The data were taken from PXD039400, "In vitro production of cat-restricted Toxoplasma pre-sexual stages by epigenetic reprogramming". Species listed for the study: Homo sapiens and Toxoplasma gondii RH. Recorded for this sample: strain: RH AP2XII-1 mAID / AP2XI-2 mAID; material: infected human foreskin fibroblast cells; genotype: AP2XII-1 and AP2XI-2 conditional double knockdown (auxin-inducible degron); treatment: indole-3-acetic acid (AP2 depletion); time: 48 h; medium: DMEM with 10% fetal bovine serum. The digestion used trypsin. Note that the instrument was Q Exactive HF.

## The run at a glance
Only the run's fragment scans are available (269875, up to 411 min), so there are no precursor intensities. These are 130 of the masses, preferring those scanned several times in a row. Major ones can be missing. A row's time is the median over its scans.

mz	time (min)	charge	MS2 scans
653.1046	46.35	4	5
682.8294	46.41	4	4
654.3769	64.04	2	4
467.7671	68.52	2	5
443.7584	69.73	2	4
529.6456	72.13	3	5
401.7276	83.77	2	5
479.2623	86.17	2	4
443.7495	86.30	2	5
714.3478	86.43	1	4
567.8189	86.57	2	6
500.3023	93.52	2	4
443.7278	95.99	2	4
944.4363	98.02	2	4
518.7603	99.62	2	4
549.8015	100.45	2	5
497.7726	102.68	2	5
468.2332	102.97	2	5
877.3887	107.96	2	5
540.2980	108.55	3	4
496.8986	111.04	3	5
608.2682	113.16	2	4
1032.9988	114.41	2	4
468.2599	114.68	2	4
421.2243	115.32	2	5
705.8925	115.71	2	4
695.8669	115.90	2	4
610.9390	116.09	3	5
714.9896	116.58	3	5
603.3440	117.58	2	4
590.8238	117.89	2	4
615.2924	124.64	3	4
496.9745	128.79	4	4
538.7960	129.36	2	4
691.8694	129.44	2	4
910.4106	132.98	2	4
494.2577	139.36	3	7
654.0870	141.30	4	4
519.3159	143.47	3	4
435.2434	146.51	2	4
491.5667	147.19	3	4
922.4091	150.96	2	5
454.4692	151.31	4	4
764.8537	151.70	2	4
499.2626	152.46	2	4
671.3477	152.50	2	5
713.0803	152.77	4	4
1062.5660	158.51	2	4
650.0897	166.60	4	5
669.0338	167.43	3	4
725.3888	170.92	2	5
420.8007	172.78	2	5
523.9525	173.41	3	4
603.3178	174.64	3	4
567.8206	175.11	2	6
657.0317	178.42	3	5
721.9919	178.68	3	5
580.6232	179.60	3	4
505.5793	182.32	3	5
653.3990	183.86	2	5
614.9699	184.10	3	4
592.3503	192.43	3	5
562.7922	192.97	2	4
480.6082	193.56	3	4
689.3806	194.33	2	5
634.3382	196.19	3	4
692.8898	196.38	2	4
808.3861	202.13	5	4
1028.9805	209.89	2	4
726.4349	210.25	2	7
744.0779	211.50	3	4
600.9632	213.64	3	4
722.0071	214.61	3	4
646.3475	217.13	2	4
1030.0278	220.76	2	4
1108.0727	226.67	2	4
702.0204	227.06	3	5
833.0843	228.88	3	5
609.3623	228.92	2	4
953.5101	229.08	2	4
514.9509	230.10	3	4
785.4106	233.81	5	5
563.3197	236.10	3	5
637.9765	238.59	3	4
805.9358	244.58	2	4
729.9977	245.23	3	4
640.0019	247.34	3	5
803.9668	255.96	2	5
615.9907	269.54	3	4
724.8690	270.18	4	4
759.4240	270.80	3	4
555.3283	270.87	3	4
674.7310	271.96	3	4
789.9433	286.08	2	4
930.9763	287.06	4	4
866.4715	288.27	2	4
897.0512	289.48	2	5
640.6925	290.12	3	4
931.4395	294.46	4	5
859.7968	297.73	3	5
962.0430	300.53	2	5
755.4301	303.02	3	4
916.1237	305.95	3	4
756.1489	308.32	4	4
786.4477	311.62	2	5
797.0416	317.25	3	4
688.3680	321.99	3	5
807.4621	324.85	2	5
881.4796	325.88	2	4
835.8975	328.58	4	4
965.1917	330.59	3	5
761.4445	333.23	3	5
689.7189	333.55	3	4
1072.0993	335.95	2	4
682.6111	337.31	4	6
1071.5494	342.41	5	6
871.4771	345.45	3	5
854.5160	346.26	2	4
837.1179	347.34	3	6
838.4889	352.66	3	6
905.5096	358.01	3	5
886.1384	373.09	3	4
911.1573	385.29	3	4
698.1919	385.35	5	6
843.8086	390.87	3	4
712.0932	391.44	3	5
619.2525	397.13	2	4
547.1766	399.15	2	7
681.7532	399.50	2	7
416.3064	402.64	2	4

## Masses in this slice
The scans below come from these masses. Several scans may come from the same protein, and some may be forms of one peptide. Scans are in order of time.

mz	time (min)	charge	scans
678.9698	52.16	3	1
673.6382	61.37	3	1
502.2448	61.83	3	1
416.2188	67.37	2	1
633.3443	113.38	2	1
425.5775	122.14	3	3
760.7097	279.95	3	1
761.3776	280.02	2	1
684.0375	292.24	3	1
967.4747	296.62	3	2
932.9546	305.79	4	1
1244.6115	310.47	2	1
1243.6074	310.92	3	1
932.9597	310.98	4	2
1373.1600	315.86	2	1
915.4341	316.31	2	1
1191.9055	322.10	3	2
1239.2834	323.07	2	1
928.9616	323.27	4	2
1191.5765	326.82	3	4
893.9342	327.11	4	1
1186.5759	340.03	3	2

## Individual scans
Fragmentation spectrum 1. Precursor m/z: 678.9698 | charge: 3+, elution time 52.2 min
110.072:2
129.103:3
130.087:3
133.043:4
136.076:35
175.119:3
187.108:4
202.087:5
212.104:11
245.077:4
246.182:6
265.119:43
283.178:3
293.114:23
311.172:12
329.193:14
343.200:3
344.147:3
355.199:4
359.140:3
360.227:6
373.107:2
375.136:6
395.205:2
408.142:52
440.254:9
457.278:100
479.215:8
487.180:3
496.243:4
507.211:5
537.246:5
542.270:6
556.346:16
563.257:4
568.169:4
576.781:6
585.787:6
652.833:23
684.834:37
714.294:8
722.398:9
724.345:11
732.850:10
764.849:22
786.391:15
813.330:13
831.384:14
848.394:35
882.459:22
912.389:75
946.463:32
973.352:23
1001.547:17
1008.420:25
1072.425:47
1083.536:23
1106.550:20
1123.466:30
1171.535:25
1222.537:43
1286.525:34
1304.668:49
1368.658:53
Marked peaks: 246.18 y2 +VK | 360.23 y3 +N | 457.28 y4 +P | 556.35 y5 +V | 343.20 y6++ +E | 946.46 y8 +NM[+15.9949] | 1083.54 y9 +H | 542.27 y9++ | 585.79 y10++ +S | 1368.66 y12 +PT | 684.83 y12++ | 764.85 y13++ +C[+57.0215] | 293.11 b2 +YE | 408.14 b3 +D | 507.21 b4 +V | 129.10 y1-H2O | 130.09 y1-NH3 | 440.25 y4-NH3 | 576.78 y10-H2O++ | 1304.67 y12-CH4SO | 652.83 y12-CH4SO++ | 732.85 y13-CH4SO++ | 265.12 a2 | 479.22 a4 | 212.10 int PN | 245.08 int ED | 311.17 int VPN | 344.15 int EDV | 359.14 int C[+57.0215]PT | 375.14 int DVC[+57.0215] | 537.25 int PTSHN | 110.07 imm H | 133.04 imm C(cam) | 136.08 imm Y
Best candidate: YEDVC[+57.0215]PTSHNM[+15.9949]EVPNVK 99%

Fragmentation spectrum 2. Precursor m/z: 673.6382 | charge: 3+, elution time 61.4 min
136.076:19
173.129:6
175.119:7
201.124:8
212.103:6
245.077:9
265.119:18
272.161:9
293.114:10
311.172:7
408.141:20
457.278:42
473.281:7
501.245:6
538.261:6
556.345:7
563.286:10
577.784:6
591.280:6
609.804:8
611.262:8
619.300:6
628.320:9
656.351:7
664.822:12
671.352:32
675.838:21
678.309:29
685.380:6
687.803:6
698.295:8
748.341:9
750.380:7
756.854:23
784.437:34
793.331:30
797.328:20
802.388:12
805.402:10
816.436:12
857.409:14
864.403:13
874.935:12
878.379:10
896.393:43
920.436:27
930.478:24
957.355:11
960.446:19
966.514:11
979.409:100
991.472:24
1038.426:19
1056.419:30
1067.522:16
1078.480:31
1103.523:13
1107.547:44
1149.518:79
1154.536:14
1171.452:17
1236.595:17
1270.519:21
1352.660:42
Against scan 1, this peptide measures about 15.99 Da lighter. Shared peaks include scan 1's b2, b3, y4 and y5. Moved by the same mass, divided by the ion's charge: that scan's y8 to 930.48, y9 to 1067.52, y10++ to 577.78, y12 to 1352.66, y13++ to 756.85.
Marked peaks: 457.28 y4 | 556.35 y5 +V | 685.38 y6 +E | 816.44 y7 +M | 930.48 y8 +N | 1067.52 y9 +H | 577.78 y10++ +S | 628.32 y11++ +T | 1352.66 y12 +P | 756.85 y13++ +C[+57.0215] | 293.11 b2 +YE | 408.14 b3 +D | 619.30 y11-H2O++ | 748.34 y13-NH3++ | 265.12 a2 | 311.17 int VPN | 136.08 imm Y
Best candidate: YEDVC[+57.0215]PTSHNMEVPNVK 99%

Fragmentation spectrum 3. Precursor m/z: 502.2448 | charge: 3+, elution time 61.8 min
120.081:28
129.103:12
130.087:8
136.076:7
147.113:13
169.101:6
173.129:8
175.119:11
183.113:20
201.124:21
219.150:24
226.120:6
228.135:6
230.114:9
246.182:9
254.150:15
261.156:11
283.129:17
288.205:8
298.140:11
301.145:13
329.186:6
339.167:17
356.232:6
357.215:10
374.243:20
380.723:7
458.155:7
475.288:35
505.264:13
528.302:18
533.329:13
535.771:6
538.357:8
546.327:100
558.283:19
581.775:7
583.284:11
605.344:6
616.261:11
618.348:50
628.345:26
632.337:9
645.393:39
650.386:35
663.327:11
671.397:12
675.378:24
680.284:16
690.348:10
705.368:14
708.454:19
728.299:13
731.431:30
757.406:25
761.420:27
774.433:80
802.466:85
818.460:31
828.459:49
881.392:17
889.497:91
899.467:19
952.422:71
Marked peaks: 147.11 y1 +K | 246.18 y2 +V | 374.24 y3 +Q | 475.29 y4 +T | 546.33 y5 +A | 645.39 y6 +V | 774.43 y7 +E | 616.26 b6 | 129.10 y1-H2O | 130.09 y1-NH3 | 356.23 y3-H2O | 357.22 y3-NH3 | 757.41 y7-NH3
Best candidate: DSEGNLDEVATQVK 99%

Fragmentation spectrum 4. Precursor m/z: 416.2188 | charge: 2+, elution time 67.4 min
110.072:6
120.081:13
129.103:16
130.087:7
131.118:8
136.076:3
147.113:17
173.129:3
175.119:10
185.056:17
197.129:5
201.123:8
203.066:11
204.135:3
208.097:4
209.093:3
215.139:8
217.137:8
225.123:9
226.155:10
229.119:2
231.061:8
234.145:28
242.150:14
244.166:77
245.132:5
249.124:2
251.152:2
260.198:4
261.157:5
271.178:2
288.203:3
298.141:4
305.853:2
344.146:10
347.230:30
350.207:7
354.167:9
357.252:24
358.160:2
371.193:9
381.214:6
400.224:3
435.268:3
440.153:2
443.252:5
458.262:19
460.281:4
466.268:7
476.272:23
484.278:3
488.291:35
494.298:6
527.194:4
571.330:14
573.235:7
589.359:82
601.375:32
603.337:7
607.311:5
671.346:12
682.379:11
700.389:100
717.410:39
Marked peaks: 147.11 y1 +K | 244.17 y2 +P | 357.25 y3 +L | 488.29 y4 +M | 601.38 y5 +L | 231.06 b2 +DD | 344.15 b3 +L | 129.10 y1-H2O | 130.09 y1-NH3 | 226.16 y2-H2O | 203.07 a2
Best candidate: DDLMLPK 99%

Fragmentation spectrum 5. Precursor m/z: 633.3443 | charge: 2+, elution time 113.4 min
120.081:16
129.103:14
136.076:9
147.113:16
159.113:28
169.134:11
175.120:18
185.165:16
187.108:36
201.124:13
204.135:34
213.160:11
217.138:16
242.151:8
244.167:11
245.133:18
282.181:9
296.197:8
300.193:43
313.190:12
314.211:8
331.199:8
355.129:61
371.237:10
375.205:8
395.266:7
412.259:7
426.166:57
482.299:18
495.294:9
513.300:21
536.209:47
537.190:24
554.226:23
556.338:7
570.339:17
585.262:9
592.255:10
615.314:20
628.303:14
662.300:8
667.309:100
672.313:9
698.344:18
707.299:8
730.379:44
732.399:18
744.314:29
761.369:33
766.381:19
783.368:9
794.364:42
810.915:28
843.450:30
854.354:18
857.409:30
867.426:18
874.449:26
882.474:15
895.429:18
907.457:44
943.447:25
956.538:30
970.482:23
Marked peaks: 147.11 y1 +K | 204.14 y2 +G | 355.13 y3 +C[+47.9847] | 426.17 y4 +A | 554.23 y5 +Q | 667.31 y6 +L | 766.38 y7 +V | 867.43 y8 +T | 187.11 b2 +SV | 300.19 b3 +L | 129.10 y1-H2O | 282.18 b3-H2O | 482.30 b5-H2O | 159.11 a2 | 296.20 int LVT-H2O | 313.19 int LQA | 314.21 int LVT | 412.26 int VLQA
Best candidate: SVLVTVLQAC[+47.9847]GK 90%

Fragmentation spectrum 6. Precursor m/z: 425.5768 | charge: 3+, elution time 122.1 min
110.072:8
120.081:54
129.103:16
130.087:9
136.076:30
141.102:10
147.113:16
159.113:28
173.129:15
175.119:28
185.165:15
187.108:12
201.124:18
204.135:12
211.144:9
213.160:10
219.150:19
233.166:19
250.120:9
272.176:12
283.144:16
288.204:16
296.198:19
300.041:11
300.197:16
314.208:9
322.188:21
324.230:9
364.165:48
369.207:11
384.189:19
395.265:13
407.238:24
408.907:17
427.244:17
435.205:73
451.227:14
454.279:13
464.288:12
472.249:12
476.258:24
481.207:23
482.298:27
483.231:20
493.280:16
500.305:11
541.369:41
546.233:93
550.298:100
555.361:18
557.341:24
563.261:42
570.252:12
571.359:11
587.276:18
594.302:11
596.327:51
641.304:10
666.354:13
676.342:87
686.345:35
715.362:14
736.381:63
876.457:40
Relative to scan 5, this peptide measures about 9.03 Da heavier. Recurring here: that scan's b2, b3, y1 and y2. Moved by the same mass: scan 5's y3 to 364.17, y4 to 435.21, y5 to 563.26, y6 to 676.34, y8 to 876.46.
Marked peaks: 147.11 y1 +K | 204.14 y2 +G | 364.17 y3 +C[+57.0215] | 435.21 y4 +A | 563.26 y5 +Q | 676.34 y6 +L | 876.46 y8 +TV | 187.11 b2 +SV | 300.20 b3 +L | 500.31 b5 +VT | 129.10 y1-H2O | 130.09 y1-NH3 | 546.23 y5-NH3 | 482.30 b5-H2O | 159.11 a2 | 296.20 int LVT-H2O | 314.21 int LVT
Best candidate: SVLVTVLQAC[+57.0215]GK 99%

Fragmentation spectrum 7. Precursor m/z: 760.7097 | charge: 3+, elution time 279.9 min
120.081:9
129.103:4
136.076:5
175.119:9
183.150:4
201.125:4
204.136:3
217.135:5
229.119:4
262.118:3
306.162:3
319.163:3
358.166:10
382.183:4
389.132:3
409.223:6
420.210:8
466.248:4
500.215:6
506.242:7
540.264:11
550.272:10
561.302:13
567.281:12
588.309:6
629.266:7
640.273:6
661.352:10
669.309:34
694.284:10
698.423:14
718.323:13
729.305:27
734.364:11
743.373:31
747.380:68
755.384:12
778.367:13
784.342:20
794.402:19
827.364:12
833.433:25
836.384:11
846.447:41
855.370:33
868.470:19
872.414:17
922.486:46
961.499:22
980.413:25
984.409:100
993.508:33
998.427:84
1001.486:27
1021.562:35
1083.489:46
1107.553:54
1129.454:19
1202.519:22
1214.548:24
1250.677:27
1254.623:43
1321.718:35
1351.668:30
Relative to scan 3, this peptide measures about 775.39 Da heavier. Moved by the same mass: scan 3's y2 to 1021.56 (y9 here), y4 to 1250.68 (y11 here), y5 to 1321.72 (y12 here).
Marked peaks: 204.14 y2 +GK | 319.16 y3 +D | 420.21 y4 +T | 567.28 y5 +F | 794.40 y7 +NL | 922.49 y8 +K | 1021.56 y9 +V | 1250.68 y11 +TQ | 1321.72 y12 +A | 661.35 y12++ | 389.13 b4 | 129.10 y1-H2O | 120.08 imm F
Best candidate: DSEGNLDEVATQVKNLFTDGK 99%

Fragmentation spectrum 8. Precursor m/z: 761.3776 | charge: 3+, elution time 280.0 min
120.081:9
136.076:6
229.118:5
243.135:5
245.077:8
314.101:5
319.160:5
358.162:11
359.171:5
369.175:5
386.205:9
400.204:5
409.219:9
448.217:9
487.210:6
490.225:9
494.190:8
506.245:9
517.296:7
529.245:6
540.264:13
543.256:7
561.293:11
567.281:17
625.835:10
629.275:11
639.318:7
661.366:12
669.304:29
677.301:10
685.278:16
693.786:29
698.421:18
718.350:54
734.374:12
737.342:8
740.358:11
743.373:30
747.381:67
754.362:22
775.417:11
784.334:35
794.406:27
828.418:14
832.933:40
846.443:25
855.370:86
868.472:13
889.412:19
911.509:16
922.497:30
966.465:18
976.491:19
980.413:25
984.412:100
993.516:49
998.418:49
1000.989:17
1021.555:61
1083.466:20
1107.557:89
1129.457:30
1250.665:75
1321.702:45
Marked peaks: 319.16 y3 +DGK | 567.28 y5 +FT | 794.41 y7 +NL | 922.50 y8 +K | 1021.56 y9 +V | 1250.67 y11 +TQ | 625.84 y11++ | 1321.70 y12 +A | 661.37 y12++ | 775.42 y14++ +EV | 832.93 y15++ +D | 314.10 b3-H2O | 358.16 int LDE | 120.08 imm F
Best candidate: DSEGNLDEVATQVKNLFTDGK via the M+2 peak 90%

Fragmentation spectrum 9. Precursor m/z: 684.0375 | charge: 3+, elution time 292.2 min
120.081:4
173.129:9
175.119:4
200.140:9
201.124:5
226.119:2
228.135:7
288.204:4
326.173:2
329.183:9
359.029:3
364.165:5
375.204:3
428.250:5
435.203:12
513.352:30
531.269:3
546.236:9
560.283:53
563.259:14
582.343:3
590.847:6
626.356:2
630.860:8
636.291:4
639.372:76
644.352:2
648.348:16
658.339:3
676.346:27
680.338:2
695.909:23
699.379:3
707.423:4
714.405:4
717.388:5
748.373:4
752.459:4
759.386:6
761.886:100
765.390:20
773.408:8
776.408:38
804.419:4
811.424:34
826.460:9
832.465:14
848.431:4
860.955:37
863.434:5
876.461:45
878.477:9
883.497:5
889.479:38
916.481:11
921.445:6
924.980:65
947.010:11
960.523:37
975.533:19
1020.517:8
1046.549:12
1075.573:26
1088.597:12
Compared with scan 6, the neutral mass is about 775.38 Da heavier. Recurring here: scan 6's y3, y4, y5, y6 and y8. Moved by the same mass: that scan's b3 to 1075.57 (b10 here).
Marked peaks: 364.17 y3 +C[+57.0215]GK | 435.20 y4 +A | 563.26 y5 +Q | 676.35 y6 +L | 876.46 y8 +TV | 975.53 y9 +V | 228.14 b2 +NL | 375.20 b3 +F | 863.43 b8 | 1075.57 b10 +VL | 546.24 y5-NH3 | 200.14 a2 | 120.08 imm F
Best candidate: NLFTDGKSVLVTVLQAC[+57.0215]GK 99%

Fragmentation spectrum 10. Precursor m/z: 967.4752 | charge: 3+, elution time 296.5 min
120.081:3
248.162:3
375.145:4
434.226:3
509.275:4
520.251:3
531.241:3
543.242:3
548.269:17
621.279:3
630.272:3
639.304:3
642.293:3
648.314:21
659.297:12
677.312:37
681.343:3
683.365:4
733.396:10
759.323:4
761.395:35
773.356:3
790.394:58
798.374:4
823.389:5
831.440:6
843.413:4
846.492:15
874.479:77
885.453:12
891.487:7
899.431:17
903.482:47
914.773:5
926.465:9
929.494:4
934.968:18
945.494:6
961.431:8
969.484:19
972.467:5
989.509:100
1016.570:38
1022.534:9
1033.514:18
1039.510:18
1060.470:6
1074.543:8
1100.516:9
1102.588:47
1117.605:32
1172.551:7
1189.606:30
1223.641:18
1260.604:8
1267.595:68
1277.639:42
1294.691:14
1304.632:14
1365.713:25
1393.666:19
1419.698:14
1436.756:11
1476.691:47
Marked peaks: 248.16 y2 +TK | 434.23 y4 +GE | 548.27 y5 +N | 677.31 y6 +E | 790.39 y7 +L | 903.48 y8 +L | 1016.57 y9 +L | 1117.61 y10 +T | 1277.64 y11 +C[+57.0215] | 843.41 y22+++ | 520.25 b4 | 648.31 b5 +Q | 761.40 b6 +L | 874.48 b7 +I | 989.51 b8 +D | 1102.59 b9 +L | 1189.61 b10 +S | 1304.63 b11 +D | 1419.70 b12 +D | 1476.69 b13 +G | 531.24 y5-NH3 | 659.30 y6-H2O | 773.36 y7-NH3 | 885.45 y8-H2O | 1260.60 y11-NH3 | 972.47 b8-NH3 | 733.40 a6 | 120.08 imm F
Best candidate: RSEFQLIDLSDDGFC[+57.0215]TLLLENGETK 99%

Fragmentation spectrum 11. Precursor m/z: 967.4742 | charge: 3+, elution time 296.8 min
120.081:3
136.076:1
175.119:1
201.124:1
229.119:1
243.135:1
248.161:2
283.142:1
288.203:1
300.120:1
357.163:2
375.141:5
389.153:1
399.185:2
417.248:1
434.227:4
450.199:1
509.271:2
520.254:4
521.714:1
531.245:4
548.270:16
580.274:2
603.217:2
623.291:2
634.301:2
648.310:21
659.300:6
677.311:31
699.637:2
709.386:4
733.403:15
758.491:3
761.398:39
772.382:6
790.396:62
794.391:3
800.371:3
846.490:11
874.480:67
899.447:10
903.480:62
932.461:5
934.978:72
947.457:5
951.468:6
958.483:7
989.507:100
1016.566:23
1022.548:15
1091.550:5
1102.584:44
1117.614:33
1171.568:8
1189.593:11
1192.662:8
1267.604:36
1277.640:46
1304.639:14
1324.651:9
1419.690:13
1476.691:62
The same precursor as scan 10 and at about the same time. Shared peaks include scan 10's y4, y5, y6, y7, y8, y9, y10 and y11.
Marked peaks: 248.16 y2 +TK | 434.23 y4 +GE | 548.27 y5 +N | 677.31 y6 +E | 790.40 y7 +L | 903.48 y8 +L | 1016.57 y9 +L | 1117.61 y10 +T | 1277.64 y11 +C[+57.0215] | 520.25 b4 | 648.31 b5 +Q | 761.40 b6 +L | 874.48 b7 +I | 989.51 b8 +D | 1102.58 b9 +L | 1304.64 b11 +SD | 1419.69 b12 +D | 1476.69 b13 +G | 531.25 y5-NH3 | 659.30 y6-H2O | 772.38 y7-H2O | 947.46 y17-H2O++ | 733.40 a6 | 846.49 a7 | 201.12 int LS | 229.12 int ID | 243.14 int LE | 120.08 imm F
Best candidate: RSEFQLIDLSDDGFC[+57.0215]TLLLENGETK 99%

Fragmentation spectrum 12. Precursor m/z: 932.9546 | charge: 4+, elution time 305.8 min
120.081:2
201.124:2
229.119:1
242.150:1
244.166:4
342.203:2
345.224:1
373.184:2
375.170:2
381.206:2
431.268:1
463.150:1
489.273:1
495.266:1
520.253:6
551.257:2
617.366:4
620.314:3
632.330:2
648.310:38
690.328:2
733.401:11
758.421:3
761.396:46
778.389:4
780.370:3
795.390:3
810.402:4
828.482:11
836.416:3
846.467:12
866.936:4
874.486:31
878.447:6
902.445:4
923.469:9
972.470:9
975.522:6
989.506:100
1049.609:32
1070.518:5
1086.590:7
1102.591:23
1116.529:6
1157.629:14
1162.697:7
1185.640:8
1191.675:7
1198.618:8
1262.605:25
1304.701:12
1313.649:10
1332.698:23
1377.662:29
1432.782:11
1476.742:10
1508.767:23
Relative to scan 10, this peptide measures about 828.39 Da heavier. The peaks in common include scan 10's b4, b5, b6, b7, b8 and b9.
Marked peaks: 244.17 y2 +PK | 617.37 y5 +LM[+15.9949]L | 975.52 y8 +KDD | 1070.52 y28+++ | 373.18 b3 +RSE | 520.25 b4 +F | 648.31 b5 +Q | 761.40 b6 +L | 381.21 b6++ | 874.49 b7 +I | 989.51 b8 +D | 1102.59 b9 +L | 1377.66 b24++ | 972.47 b8-NH3 | 620.31 a5 | 733.40 a6 | 201.12 int LS | 229.12 int ID | 242.15 int QL | 342.20 int LID | 375.17 int C[+57.0215]TL | 120.08 imm F
Best candidate: RSEFQLIDLSDDGFC[+57.0215]TLLLENGETKDDLM[+15.9949]LPK 90%

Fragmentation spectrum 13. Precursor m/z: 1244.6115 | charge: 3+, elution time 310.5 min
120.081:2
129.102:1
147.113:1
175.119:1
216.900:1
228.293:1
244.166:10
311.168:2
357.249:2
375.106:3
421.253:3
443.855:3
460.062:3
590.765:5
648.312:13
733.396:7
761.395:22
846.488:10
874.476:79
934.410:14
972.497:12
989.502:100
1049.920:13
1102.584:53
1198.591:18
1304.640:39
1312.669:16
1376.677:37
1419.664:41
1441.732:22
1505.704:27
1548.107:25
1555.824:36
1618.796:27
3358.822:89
Marked peaks: 147.11 y1 +K | 244.17 y2 +P | 357.25 y3 +L | 1376.68 y12 | 1505.70 y13 +E | 1618.80 y14 +L | 648.31 b5 | 761.40 b6 +L | 874.48 b7 +I | 989.50 b8 +D | 1102.58 b9 +L | 1304.64 b11 +SD | 1419.66 b12 +D | 129.10 y1-H2O | 1312.67 y12-CH4SO | 972.50 b8-NH3 | 934.41 b16-NH3++ | 733.40 a6 | 120.08 imm F
Best candidate: RSEFQLIDLSDDGFC[+57.0215]TLLLENGETKDDLM[+15.9949]LPK via the M+3 peak 90%

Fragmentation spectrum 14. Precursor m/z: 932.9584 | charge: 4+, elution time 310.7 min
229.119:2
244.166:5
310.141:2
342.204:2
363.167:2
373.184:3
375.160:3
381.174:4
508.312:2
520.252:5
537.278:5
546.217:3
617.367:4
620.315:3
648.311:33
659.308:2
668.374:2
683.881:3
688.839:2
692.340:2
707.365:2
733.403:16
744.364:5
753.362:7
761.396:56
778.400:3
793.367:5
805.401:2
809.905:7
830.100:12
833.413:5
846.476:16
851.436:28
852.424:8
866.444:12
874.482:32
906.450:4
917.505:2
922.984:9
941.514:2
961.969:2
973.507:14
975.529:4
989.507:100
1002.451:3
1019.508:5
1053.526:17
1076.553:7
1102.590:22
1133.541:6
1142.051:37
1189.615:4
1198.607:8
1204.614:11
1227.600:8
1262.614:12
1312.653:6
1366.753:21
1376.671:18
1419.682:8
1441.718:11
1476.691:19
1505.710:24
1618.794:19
Same precursor as scan 12, but 5 min later. The peaks in common include scan 12's b5, b6, b7, b8, b9, y2, y5 and y8.
Marked peaks: 244.17 y2 +PK | 617.37 y5 +LM[+15.9949]L | 975.53 y8 +KDD | 1076.55 y9 +T | 1262.61 y11 +GE | 1376.67 y12 +N | 688.84 y12++ | 1505.71 y13 +E | 753.36 y13++ | 1618.79 y14 +L | 809.91 y14++ | 866.44 y15++ +L | 922.98 y16++ +L | 973.51 y17++ +T | 1053.53 y18++ +C[+57.0215] | 373.18 b3 +RSE | 520.25 b4 +F | 648.31 b5 +Q | 761.40 b6 +L | 874.48 b7 +I | 989.51 b8 +D | 1102.59 b9 +L | 1189.62 b10 +S | 1419.68 b12 +DD | 1476.69 b13 +G | 1441.72 b25++ | 941.51 y17-CH4SO++ | 744.36 b6-NH3 | 620.32 a5 | 733.40 a6 | 229.12 int ID | 342.20 int LID
Best candidate: RSEFQLIDLSDDGFC[+57.0215]TLLLENGETKDDLM[+15.9949]LPK 99%

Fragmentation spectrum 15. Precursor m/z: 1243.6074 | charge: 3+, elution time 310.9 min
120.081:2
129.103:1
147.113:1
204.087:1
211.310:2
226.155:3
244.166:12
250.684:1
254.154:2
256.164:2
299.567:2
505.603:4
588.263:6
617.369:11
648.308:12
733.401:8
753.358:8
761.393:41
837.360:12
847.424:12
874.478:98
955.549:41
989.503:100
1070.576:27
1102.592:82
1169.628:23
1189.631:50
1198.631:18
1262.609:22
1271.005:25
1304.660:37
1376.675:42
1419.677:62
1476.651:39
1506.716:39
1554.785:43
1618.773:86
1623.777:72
The same neutral mass as scan 14, in a different charge state and at about the same time. Shared peaks include that scan's b8, b9, b10, b12, y2, y5, y12 and y13++.
Marked peaks: 147.11 y1 +K | 244.17 y2 +P | 617.37 y5 +LM[+15.9949]L | 847.42 y7 +DD | 1376.68 y12 | 753.36 y13++ +E | 648.31 b5 | 761.39 b6 +L | 874.48 b7 +I | 989.50 b8 +D | 1102.59 b9 +L | 1189.63 b10 +S | 1304.66 b11 +D | 1419.68 b12 +D | 1623.78 b14 +GF | 129.10 y1-H2O | 226.16 y2-H2O | 1198.63 y11-CH4SO | 733.40 a6 | 120.08 imm F
Best candidate: RSEFQLIDLSDDGFC[+57.0215]TLLLENGETKDDLM[+15.9949]LPK 99%

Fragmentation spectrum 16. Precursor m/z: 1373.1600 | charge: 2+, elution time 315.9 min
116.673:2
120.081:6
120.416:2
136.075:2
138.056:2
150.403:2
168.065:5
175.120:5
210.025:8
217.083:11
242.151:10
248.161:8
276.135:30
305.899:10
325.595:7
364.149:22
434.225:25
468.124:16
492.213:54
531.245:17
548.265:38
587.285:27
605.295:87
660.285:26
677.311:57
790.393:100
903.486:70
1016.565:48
Marked peaks: 248.16 y2 +TK | 434.23 y4 +GE | 548.27 y5 +N | 677.31 y6 +E | 790.39 y7 +L | 903.49 y8 +L | 1016.57 y9 +L | 217.08 b2 +SE | 364.15 b3 +F | 492.21 b4 +Q | 605.30 b5 +L | 531.25 y5-NH3 | 660.29 y6-NH3 | 587.29 b5-H2O | 242.15 int QL | 276.14 int FQ | 120.08 imm F
Best candidate: SEFQLIDLSDDGFC[+57.0215]TLLLENGETK via the M+1 peak 90%

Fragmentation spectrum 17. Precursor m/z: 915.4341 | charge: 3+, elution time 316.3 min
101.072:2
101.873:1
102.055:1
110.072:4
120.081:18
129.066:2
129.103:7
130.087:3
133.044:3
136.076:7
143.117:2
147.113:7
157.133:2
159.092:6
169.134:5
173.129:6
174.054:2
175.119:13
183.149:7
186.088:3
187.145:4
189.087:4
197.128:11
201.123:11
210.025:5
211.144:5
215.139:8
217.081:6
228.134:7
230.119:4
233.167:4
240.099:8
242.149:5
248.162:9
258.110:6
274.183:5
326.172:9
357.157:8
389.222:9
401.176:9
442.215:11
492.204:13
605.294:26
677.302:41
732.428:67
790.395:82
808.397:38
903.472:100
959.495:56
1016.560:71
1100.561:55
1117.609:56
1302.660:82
Against scan 11, this peptide measures about 156.12 Da lighter. Shared peaks include that scan's y2, y6, y7, y8, y9 and y10.
Marked peaks: 147.11 y1 +K | 248.16 y2 +T | 677.30 y6 | 790.40 y7 +L | 903.47 y8 +L | 1016.56 y9 +L | 1117.61 y10 +T | 217.08 b2 +SE | 492.20 b4 +FQ | 605.29 b5 +L | 129.10 y1-H2O | 130.09 y1-NH3 | 189.09 a2 | 173.13 int LS-CO | 187.15 int TL-CO | 197.13 int TL-H2O | 201.12 int LS | 215.14 int TL | 242.15 int QL | 101.07 imm Q | 102.06 imm E | 120.08 imm F | 133.04 imm C(cam)
Best candidate: SEFQLIDLSDDGFC[+57.0215]TLLLENGETK 90%

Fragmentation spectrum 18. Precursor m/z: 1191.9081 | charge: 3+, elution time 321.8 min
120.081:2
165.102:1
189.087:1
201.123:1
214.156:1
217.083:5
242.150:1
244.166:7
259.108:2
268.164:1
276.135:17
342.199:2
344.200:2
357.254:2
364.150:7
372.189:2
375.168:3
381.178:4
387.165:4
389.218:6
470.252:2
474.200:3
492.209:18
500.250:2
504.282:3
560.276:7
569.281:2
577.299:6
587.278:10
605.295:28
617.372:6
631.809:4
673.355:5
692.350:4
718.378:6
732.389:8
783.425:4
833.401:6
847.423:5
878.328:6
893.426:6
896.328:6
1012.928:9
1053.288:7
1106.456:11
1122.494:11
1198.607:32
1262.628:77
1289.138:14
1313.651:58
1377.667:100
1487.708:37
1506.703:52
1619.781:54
Relative to scan 15, this peptide measures about 155.10 Da lighter. Recurring here: scan 15's y2, y5 and y7.
Marked peaks: 244.17 y2 +PK | 357.25 y3 +L | 504.28 y4 +M[+15.9949] | 617.37 y5 +L | 732.39 y6 +D | 847.42 y7 +D | 1262.63 y11 | 631.81 y11++ | 1377.67 y12 +N[+0.9840] | 1506.70 y13 +E | 1619.78 y14 +L | 217.08 b2 +SE | 364.15 b3 +F | 492.21 b4 +Q | 605.30 b5 +L | 718.38 b6 +I | 833.40 b7 +D | 783.43 y7-CH4SO | 1313.65 y12-CH4SO | 474.20 b4-H2O | 587.28 b5-H2O | 189.09 a2 | 577.30 a5 | 201.12 int LS | 214.16 int QL-CO | 242.15 int QL | 276.14 int FQ | 375.17 int C[+57.0215]TL | 389.22 int FQL | 120.08 imm F
Best candidate: SEFQLIDLSDDGFC[+57.0215]TLLLEN[+0.9840]GETKDDLM[+15.9949]LPK 98%

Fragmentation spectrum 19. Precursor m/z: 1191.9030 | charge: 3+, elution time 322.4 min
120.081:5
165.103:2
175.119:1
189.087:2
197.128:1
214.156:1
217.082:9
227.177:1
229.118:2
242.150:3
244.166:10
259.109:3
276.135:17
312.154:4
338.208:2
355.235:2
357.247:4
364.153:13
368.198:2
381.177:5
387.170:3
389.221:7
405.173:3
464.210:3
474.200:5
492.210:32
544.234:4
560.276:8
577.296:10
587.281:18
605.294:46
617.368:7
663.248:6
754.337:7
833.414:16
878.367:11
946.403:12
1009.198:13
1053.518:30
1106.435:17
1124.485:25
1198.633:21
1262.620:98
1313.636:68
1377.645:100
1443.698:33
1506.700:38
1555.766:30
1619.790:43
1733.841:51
The same precursor as scan 18. Shared peaks include scan 18's b7, y2, y3, y5, y11, y12, y13 and y14.
Marked peaks: 244.17 y2 +PK | 357.25 y3 +L | 617.37 y5 +LM[+15.9949] | 1262.62 y11 | 1377.65 y12 +N[+0.9840] | 1506.70 y13 +E | 1619.79 y14 +L | 217.08 b2 +SE | 364.15 b3 +F | 492.21 b4 +Q | 605.29 b5 +L | 833.41 b7 +ID | 1198.63 y11-CH4SO | 474.20 b4-H2O | 587.28 b5-H2O | 189.09 a2 | 577.30 a5 | 214.16 int QL-CO | 227.18 int LI | 229.12 int ID | 242.15 int QL | 276.14 int FQ | 355.24 int QLI | 389.22 int FQL | 120.08 imm F
Best candidate: SEFQLIDLSDDGFC[+57.0215]TLLLEN[+0.9840]GETKDDLM[+15.9949]LPK 90%

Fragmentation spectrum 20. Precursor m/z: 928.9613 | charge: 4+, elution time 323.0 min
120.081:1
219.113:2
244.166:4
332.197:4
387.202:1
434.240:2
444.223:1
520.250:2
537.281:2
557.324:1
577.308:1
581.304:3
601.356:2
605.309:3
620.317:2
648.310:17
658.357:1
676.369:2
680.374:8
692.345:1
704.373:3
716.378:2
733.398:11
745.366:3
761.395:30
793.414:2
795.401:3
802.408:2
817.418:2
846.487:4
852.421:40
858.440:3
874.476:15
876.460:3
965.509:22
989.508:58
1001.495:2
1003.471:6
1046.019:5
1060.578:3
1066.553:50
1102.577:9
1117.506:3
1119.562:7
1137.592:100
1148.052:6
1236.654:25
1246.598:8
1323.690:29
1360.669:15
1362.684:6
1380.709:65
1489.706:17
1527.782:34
Relative to scan 12, the neutral mass is about 15.97 Da lighter. Shared peaks include scan 12's b4, b5, b6, b7, b8, b9 and y2.
Marked peaks: 244.17 y2 +PK | 1060.58 y9 | 1360.67 y12 +NGE | 1489.71 y13 +E | 745.37 y13++ | 858.44 y15++ +LL | 965.51 y17++ +TL | 1362.68 y24++ | 520.25 b4 | 648.31 b5 +Q | 761.40 b6 +L | 874.48 b7 +I | 989.51 b8 +D | 1102.58 b9 +L | 620.32 a5 | 733.40 a6 | 846.49 a7 | 120.08 imm F
Best candidate: RSEFQLIDLSDDGFC[+57.0215]TLLLENGETKDDLMLPK 90%

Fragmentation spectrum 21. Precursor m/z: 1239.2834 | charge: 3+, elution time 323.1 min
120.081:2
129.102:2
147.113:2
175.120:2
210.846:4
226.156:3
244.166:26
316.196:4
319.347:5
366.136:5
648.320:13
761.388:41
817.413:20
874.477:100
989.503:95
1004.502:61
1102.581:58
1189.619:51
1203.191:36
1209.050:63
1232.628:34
Marked peaks: 147.11 y1 +K | 244.17 y2 +P | 648.32 b5 | 761.39 b6 +L | 874.48 b7 +I | 989.50 b8 +D | 1102.58 b9 +L | 1189.62 b10 +S | 129.10 y1-H2O | 226.16 y2-H2O | 120.08 imm F
Best candidate: RSEFQLIDLSDDGFC[+57.0215]TLLLENGETKDDLMLPK via the M+3 peak 75%; else RSEFQLIDLSDDGFC[+57.0215]TLLLEN[+0.9840]GETKDDLMLPK via the M+2 peak 15%
Deamidation and a 13C precursor both add about 1 Da.

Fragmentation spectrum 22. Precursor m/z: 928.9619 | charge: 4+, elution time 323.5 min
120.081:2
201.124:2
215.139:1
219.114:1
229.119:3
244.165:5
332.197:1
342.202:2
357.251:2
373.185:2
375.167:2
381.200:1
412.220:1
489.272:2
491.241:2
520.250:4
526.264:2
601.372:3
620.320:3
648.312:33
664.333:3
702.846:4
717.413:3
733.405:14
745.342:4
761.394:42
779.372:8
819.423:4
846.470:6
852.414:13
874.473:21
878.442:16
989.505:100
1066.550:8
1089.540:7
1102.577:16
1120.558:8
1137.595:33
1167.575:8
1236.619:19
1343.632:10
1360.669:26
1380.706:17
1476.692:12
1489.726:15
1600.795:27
The same precursor as scan 20. Recurring here: that scan's b5, b6, b7, b8, b9, y2, y12 and y13.
Marked peaks: 244.17 y2 +PK | 357.25 y3 +L | 601.37 y5 +LM | 1360.67 y12 | 1489.73 y13 +E | 373.19 b3 +RSE | 520.25 b4 +F | 648.31 b5 +Q | 761.39 b6 +L | 381.20 b6++ | 874.47 b7 +I | 989.51 b8 +D | 1102.58 b9 +L | 1476.69 b13 | 1343.63 y12-NH3 | 201.12 int LS | 215.14 int TL | 229.12 int ID | 342.20 int LID | 375.17 int C[+57.0215]TL | 120.08 imm F
Best candidate: RSEFQLIDLSDDGFC[+57.0215]TLLLENGETKDDLMLPK 90%

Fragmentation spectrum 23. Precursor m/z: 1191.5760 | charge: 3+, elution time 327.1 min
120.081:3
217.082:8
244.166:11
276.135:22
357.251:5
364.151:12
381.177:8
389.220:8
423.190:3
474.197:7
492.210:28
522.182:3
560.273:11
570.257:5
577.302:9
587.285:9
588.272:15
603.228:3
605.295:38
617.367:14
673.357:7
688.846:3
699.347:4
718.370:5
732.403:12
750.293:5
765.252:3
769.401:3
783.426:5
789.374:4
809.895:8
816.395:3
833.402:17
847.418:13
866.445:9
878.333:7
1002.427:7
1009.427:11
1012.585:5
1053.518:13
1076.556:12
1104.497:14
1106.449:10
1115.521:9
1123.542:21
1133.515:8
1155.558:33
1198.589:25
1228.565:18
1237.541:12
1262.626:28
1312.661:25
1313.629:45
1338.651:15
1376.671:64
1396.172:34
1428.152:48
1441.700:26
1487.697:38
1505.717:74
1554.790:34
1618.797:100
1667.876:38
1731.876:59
Against scan 19, the neutral mass is about 0.98 Da lighter. Shared peaks include scan 19's b3, b4, b5, b7, y2, y3, y5 and y11. Shifted by that mass: scan 19's y12 to 1376.67, y13 to 1505.72, y14 to 1618.80.
Marked peaks: 244.17 y2 +PK | 357.25 y3 +L | 617.37 y5 +LM[+15.9949] | 732.40 y6 +D | 847.42 y7 +D | 1076.56 y9 +TK | 1262.63 y11 +GE | 1376.67 y12 +N | 688.85 y12++ | 1505.72 y13 +E | 1618.80 y14 +L | 809.90 y14++ | 1731.88 y15 +L | 866.45 y15++ | 1053.52 y18++ +C[+57.0215]TL | 1155.56 y20++ +GF | 1428.15 y25++ | 217.08 b2 +SE | 364.15 b3 +F | 492.21 b4 +Q | 605.30 b5 +L | 718.37 b6 +I | 833.40 b7 +D | 783.43 y7-CH4SO | 1487.70 y13-H2O | 1554.79 y14-CH4SO | 1667.88 y15-CH4SO | 1396.17 y25-CH4SO++ | 474.20 b4-H2O | 587.29 b5-H2O | 588.27 b5-NH3 | 276.14 int FQ | 389.22 int FQL | 120.08 imm F
Best candidate: SEFQLIDLSDDGFC[+57.0215]TLLLENGETKDDLM[+15.9949]LPK 99%

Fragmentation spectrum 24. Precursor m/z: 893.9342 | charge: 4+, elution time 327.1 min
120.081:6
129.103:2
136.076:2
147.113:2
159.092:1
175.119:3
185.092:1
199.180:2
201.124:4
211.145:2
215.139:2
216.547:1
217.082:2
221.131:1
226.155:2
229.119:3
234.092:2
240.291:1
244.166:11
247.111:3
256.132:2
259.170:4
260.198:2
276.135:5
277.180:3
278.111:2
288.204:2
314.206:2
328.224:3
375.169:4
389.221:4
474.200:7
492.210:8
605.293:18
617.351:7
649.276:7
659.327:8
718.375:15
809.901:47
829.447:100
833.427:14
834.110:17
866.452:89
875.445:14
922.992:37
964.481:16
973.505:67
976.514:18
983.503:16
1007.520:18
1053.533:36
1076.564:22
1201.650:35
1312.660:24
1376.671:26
Same neutral mass as scan 23, at another charge and at about the same time. Recurring here: scan 23's b5, b6, y2, y9, y12, y14++, y15++ and y18++.
Marked peaks: 147.11 y1 +K | 244.17 y2 +P | 1076.56 y9 | 1376.67 y12 +NGE | 809.90 y14++ +LE | 866.45 y15++ +L | 922.99 y16++ +L | 973.51 y17++ +T | 1053.53 y18++ +C[+57.0215] | 217.08 b2 +SE | 492.21 b4 +FQ | 605.29 b5 +L | 718.38 b6 +I | 129.10 y1-H2O | 226.16 y2-H2O | 474.20 b4-H2O | 201.12 int LS | 211.15 int LP | 215.14 int TL | 229.12 int ID | 276.14 int FQ | 328.22 int TLL | 375.17 int C[+57.0215]TL | 389.22 int FQL | 120.08 imm F
Best candidate: SEFQLIDLSDDGFC[+57.0215]TLLLENGETKDDLM[+15.9949]LPK 90%

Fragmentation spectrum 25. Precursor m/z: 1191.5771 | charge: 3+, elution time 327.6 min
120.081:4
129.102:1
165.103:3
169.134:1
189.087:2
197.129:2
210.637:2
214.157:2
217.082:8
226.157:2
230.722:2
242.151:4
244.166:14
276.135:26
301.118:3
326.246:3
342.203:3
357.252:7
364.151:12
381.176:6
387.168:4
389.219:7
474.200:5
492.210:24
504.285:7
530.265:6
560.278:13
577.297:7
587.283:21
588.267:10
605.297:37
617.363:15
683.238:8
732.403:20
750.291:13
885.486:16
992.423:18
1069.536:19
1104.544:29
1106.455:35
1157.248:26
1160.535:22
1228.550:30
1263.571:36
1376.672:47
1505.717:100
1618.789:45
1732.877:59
Same neutral mass as scan 24, in a different charge state and at about the same time. The peaks in common include scan 24's b2, b4, b5, y2 and y12.
Marked peaks: 244.17 y2 +PK | 357.25 y3 +L | 504.29 y4 +M[+15.9949] | 617.36 y5 +L | 732.40 y6 +D | 1376.67 y12 | 1505.72 y13 +E | 1618.79 y14 +L | 217.08 b2 +SE | 364.15 b3 +F | 492.21 b4 +Q | 605.30 b5 +L | 1263.57 b11 | 129.10 y1-H2O | 226.16 y2-H2O | 530.27 y9-NH3++ | 474.20 b4-H2O | 587.28 b5-H2O | 588.27 b5-NH3 | 189.09 a2 | 577.30 a5 | 214.16 int QL-CO | 242.15 int QL | 276.14 int FQ | 342.20 int LID | 389.22 int FQL | 120.08 imm F
Best candidate: SEFQLIDLSDDGFC[+57.0215]TLLLENGETKDDLM[+15.9949]LPK 90%

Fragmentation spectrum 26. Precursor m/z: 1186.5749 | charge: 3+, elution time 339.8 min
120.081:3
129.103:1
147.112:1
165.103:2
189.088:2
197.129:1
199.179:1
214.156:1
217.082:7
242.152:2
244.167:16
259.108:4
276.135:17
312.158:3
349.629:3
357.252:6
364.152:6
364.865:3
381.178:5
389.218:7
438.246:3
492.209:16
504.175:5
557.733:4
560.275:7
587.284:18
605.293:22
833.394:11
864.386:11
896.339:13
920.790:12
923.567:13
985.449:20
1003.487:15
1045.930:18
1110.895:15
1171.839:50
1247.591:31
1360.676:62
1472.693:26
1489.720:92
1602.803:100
Marked peaks: 147.11 y1 +K | 244.17 y2 +P | 357.25 y3 +L | 1360.68 y12 | 1489.72 y13 +E | 1602.80 y14 +L | 217.08 b2 +SE | 364.15 b3 +F | 492.21 b4 +Q | 605.29 b5 +L | 833.39 b7 +ID | 129.10 y1-H2O | 1472.69 y13-NH3 | 587.28 b5-H2O | 189.09 a2 | 214.16 int QL-CO | 242.15 int QL | 276.14 int FQ | 389.22 int FQL | 120.08 imm F
Best candidate: SEFQLIDLSDDGFC[+57.0215]TLLLENGETKDDLMLPK via the M+1 peak 90%

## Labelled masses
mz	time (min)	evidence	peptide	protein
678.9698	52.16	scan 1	YEDVC[+57.0215]PTSHNM[+15.9949]EVPNVK	Eukaryotic translation initiation factor 5A (A0A0F7V824)
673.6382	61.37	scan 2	YEDVC[+57.0215]PTSHNMEVPNVK	Eukaryotic translation initiation factor 5A (A0A0F7V824)
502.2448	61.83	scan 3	DSEGNLDEVATQVK	Eukaryotic translation initiation factor 5A (A0A0F7V824)
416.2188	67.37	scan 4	DDLMLPK	Eukaryotic translation initiation factor 5A (A0A0F7V824)
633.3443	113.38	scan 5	SVLVTVLQAC[+47.9847]GK	Eukaryotic translation initiation factor 5A (A0A0F7V824)
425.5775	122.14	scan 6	SVLVTVLQAC[+57.0215]GK	Eukaryotic translation initiation factor 5A (A0A0F7V824)
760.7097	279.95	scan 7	DSEGNLDEVATQVKNLFTDGK	Eukaryotic translation initiation factor 5A (A0A0F7V824)
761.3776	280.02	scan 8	DSEGNLDEVATQVKNLFTDGK via the M+2 peak	Eukaryotic translation initiation factor 5A (A0A0F7V824)
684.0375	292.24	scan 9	NLFTDGKSVLVTVLQAC[+57.0215]GK	Eukaryotic translation initiation factor 5A (A0A0F7V824)
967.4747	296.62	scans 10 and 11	RSEFQLIDLSDDGFC[+57.0215]TLLLENGETK	Eukaryotic translation initiation factor 5A (A0A0F7V824)
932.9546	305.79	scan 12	RSEFQLIDLSDDGFC[+57.0215]TLLLENGETKDDLM[+15.9949]LPK	Eukaryotic translation initiation factor 5A (A0A0F7V824)
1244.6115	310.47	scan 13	RSEFQLIDLSDDGFC[+57.0215]TLLLENGETKDDLM[+15.9949]LPK via the M+3 peak	Eukaryotic translation initiation factor 5A (A0A0F7V824)
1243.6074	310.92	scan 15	RSEFQLIDLSDDGFC[+57.0215]TLLLENGETKDDLM[+15.9949]LPK	Eukaryotic translation initiation factor 5A (A0A0F7V824)
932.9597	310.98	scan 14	RSEFQLIDLSDDGFC[+57.0215]TLLLENGETKDDLM[+15.9949]LPK	Eukaryotic translation initiation factor 5A (A0A0F7V824)
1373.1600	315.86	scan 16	SEFQLIDLSDDGFC[+57.0215]TLLLENGETK via the M+1 peak	Eukaryotic translation initiation factor 5A (A0A0F7V824)
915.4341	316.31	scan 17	SEFQLIDLSDDGFC[+57.0215]TLLLENGETK	Eukaryotic translation initiation factor 5A (A0A0F7V824)
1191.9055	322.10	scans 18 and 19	SEFQLIDLSDDGFC[+57.0215]TLLLEN[+0.9840]GETKDDLM[+15.9949]LPK	Eukaryotic translation initiation factor 5A (A0A0F7V824)
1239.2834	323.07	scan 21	RSEFQLIDLSDDGFC[+57.0215]TLLLENGETKDDLMLPK via the M+3 peak (uncertain)	Eukaryotic translation initiation factor 5A (A0A0F7V824)
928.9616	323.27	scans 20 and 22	RSEFQLIDLSDDGFC[+57.0215]TLLLENGETKDDLMLPK	Eukaryotic translation initiation factor 5A (A0A0F7V824)
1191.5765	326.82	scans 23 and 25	SEFQLIDLSDDGFC[+57.0215]TLLLENGETKDDLM[+15.9949]LPK	Eukaryotic translation initiation factor 5A (A0A0F7V824)
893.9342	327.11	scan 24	SEFQLIDLSDDGFC[+57.0215]TLLLENGETKDDLM[+15.9949]LPK	Eukaryotic translation initiation factor 5A (A0A0F7V824)
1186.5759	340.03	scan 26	SEFQLIDLSDDGFC[+57.0215]TLLLENGETKDDLMLPK via the M+1 peak	Eukaryotic translation initiation factor 5A (A0A0F7V824)

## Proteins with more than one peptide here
- Scans 1, 2, 3, 4, 5, 6, 7, 8, 9, 10, 11, 12, 13, 14, 15, 16, 17, 18, 19, 20, 21, 22, 23, 24, 25 and 26: 10 peptides of Eukaryotic translation initiation factor 5A (BN1205_000540, A0A0F7V824, Toxoplasma gondii). These scans cover residues 71-152 of its 161 residues.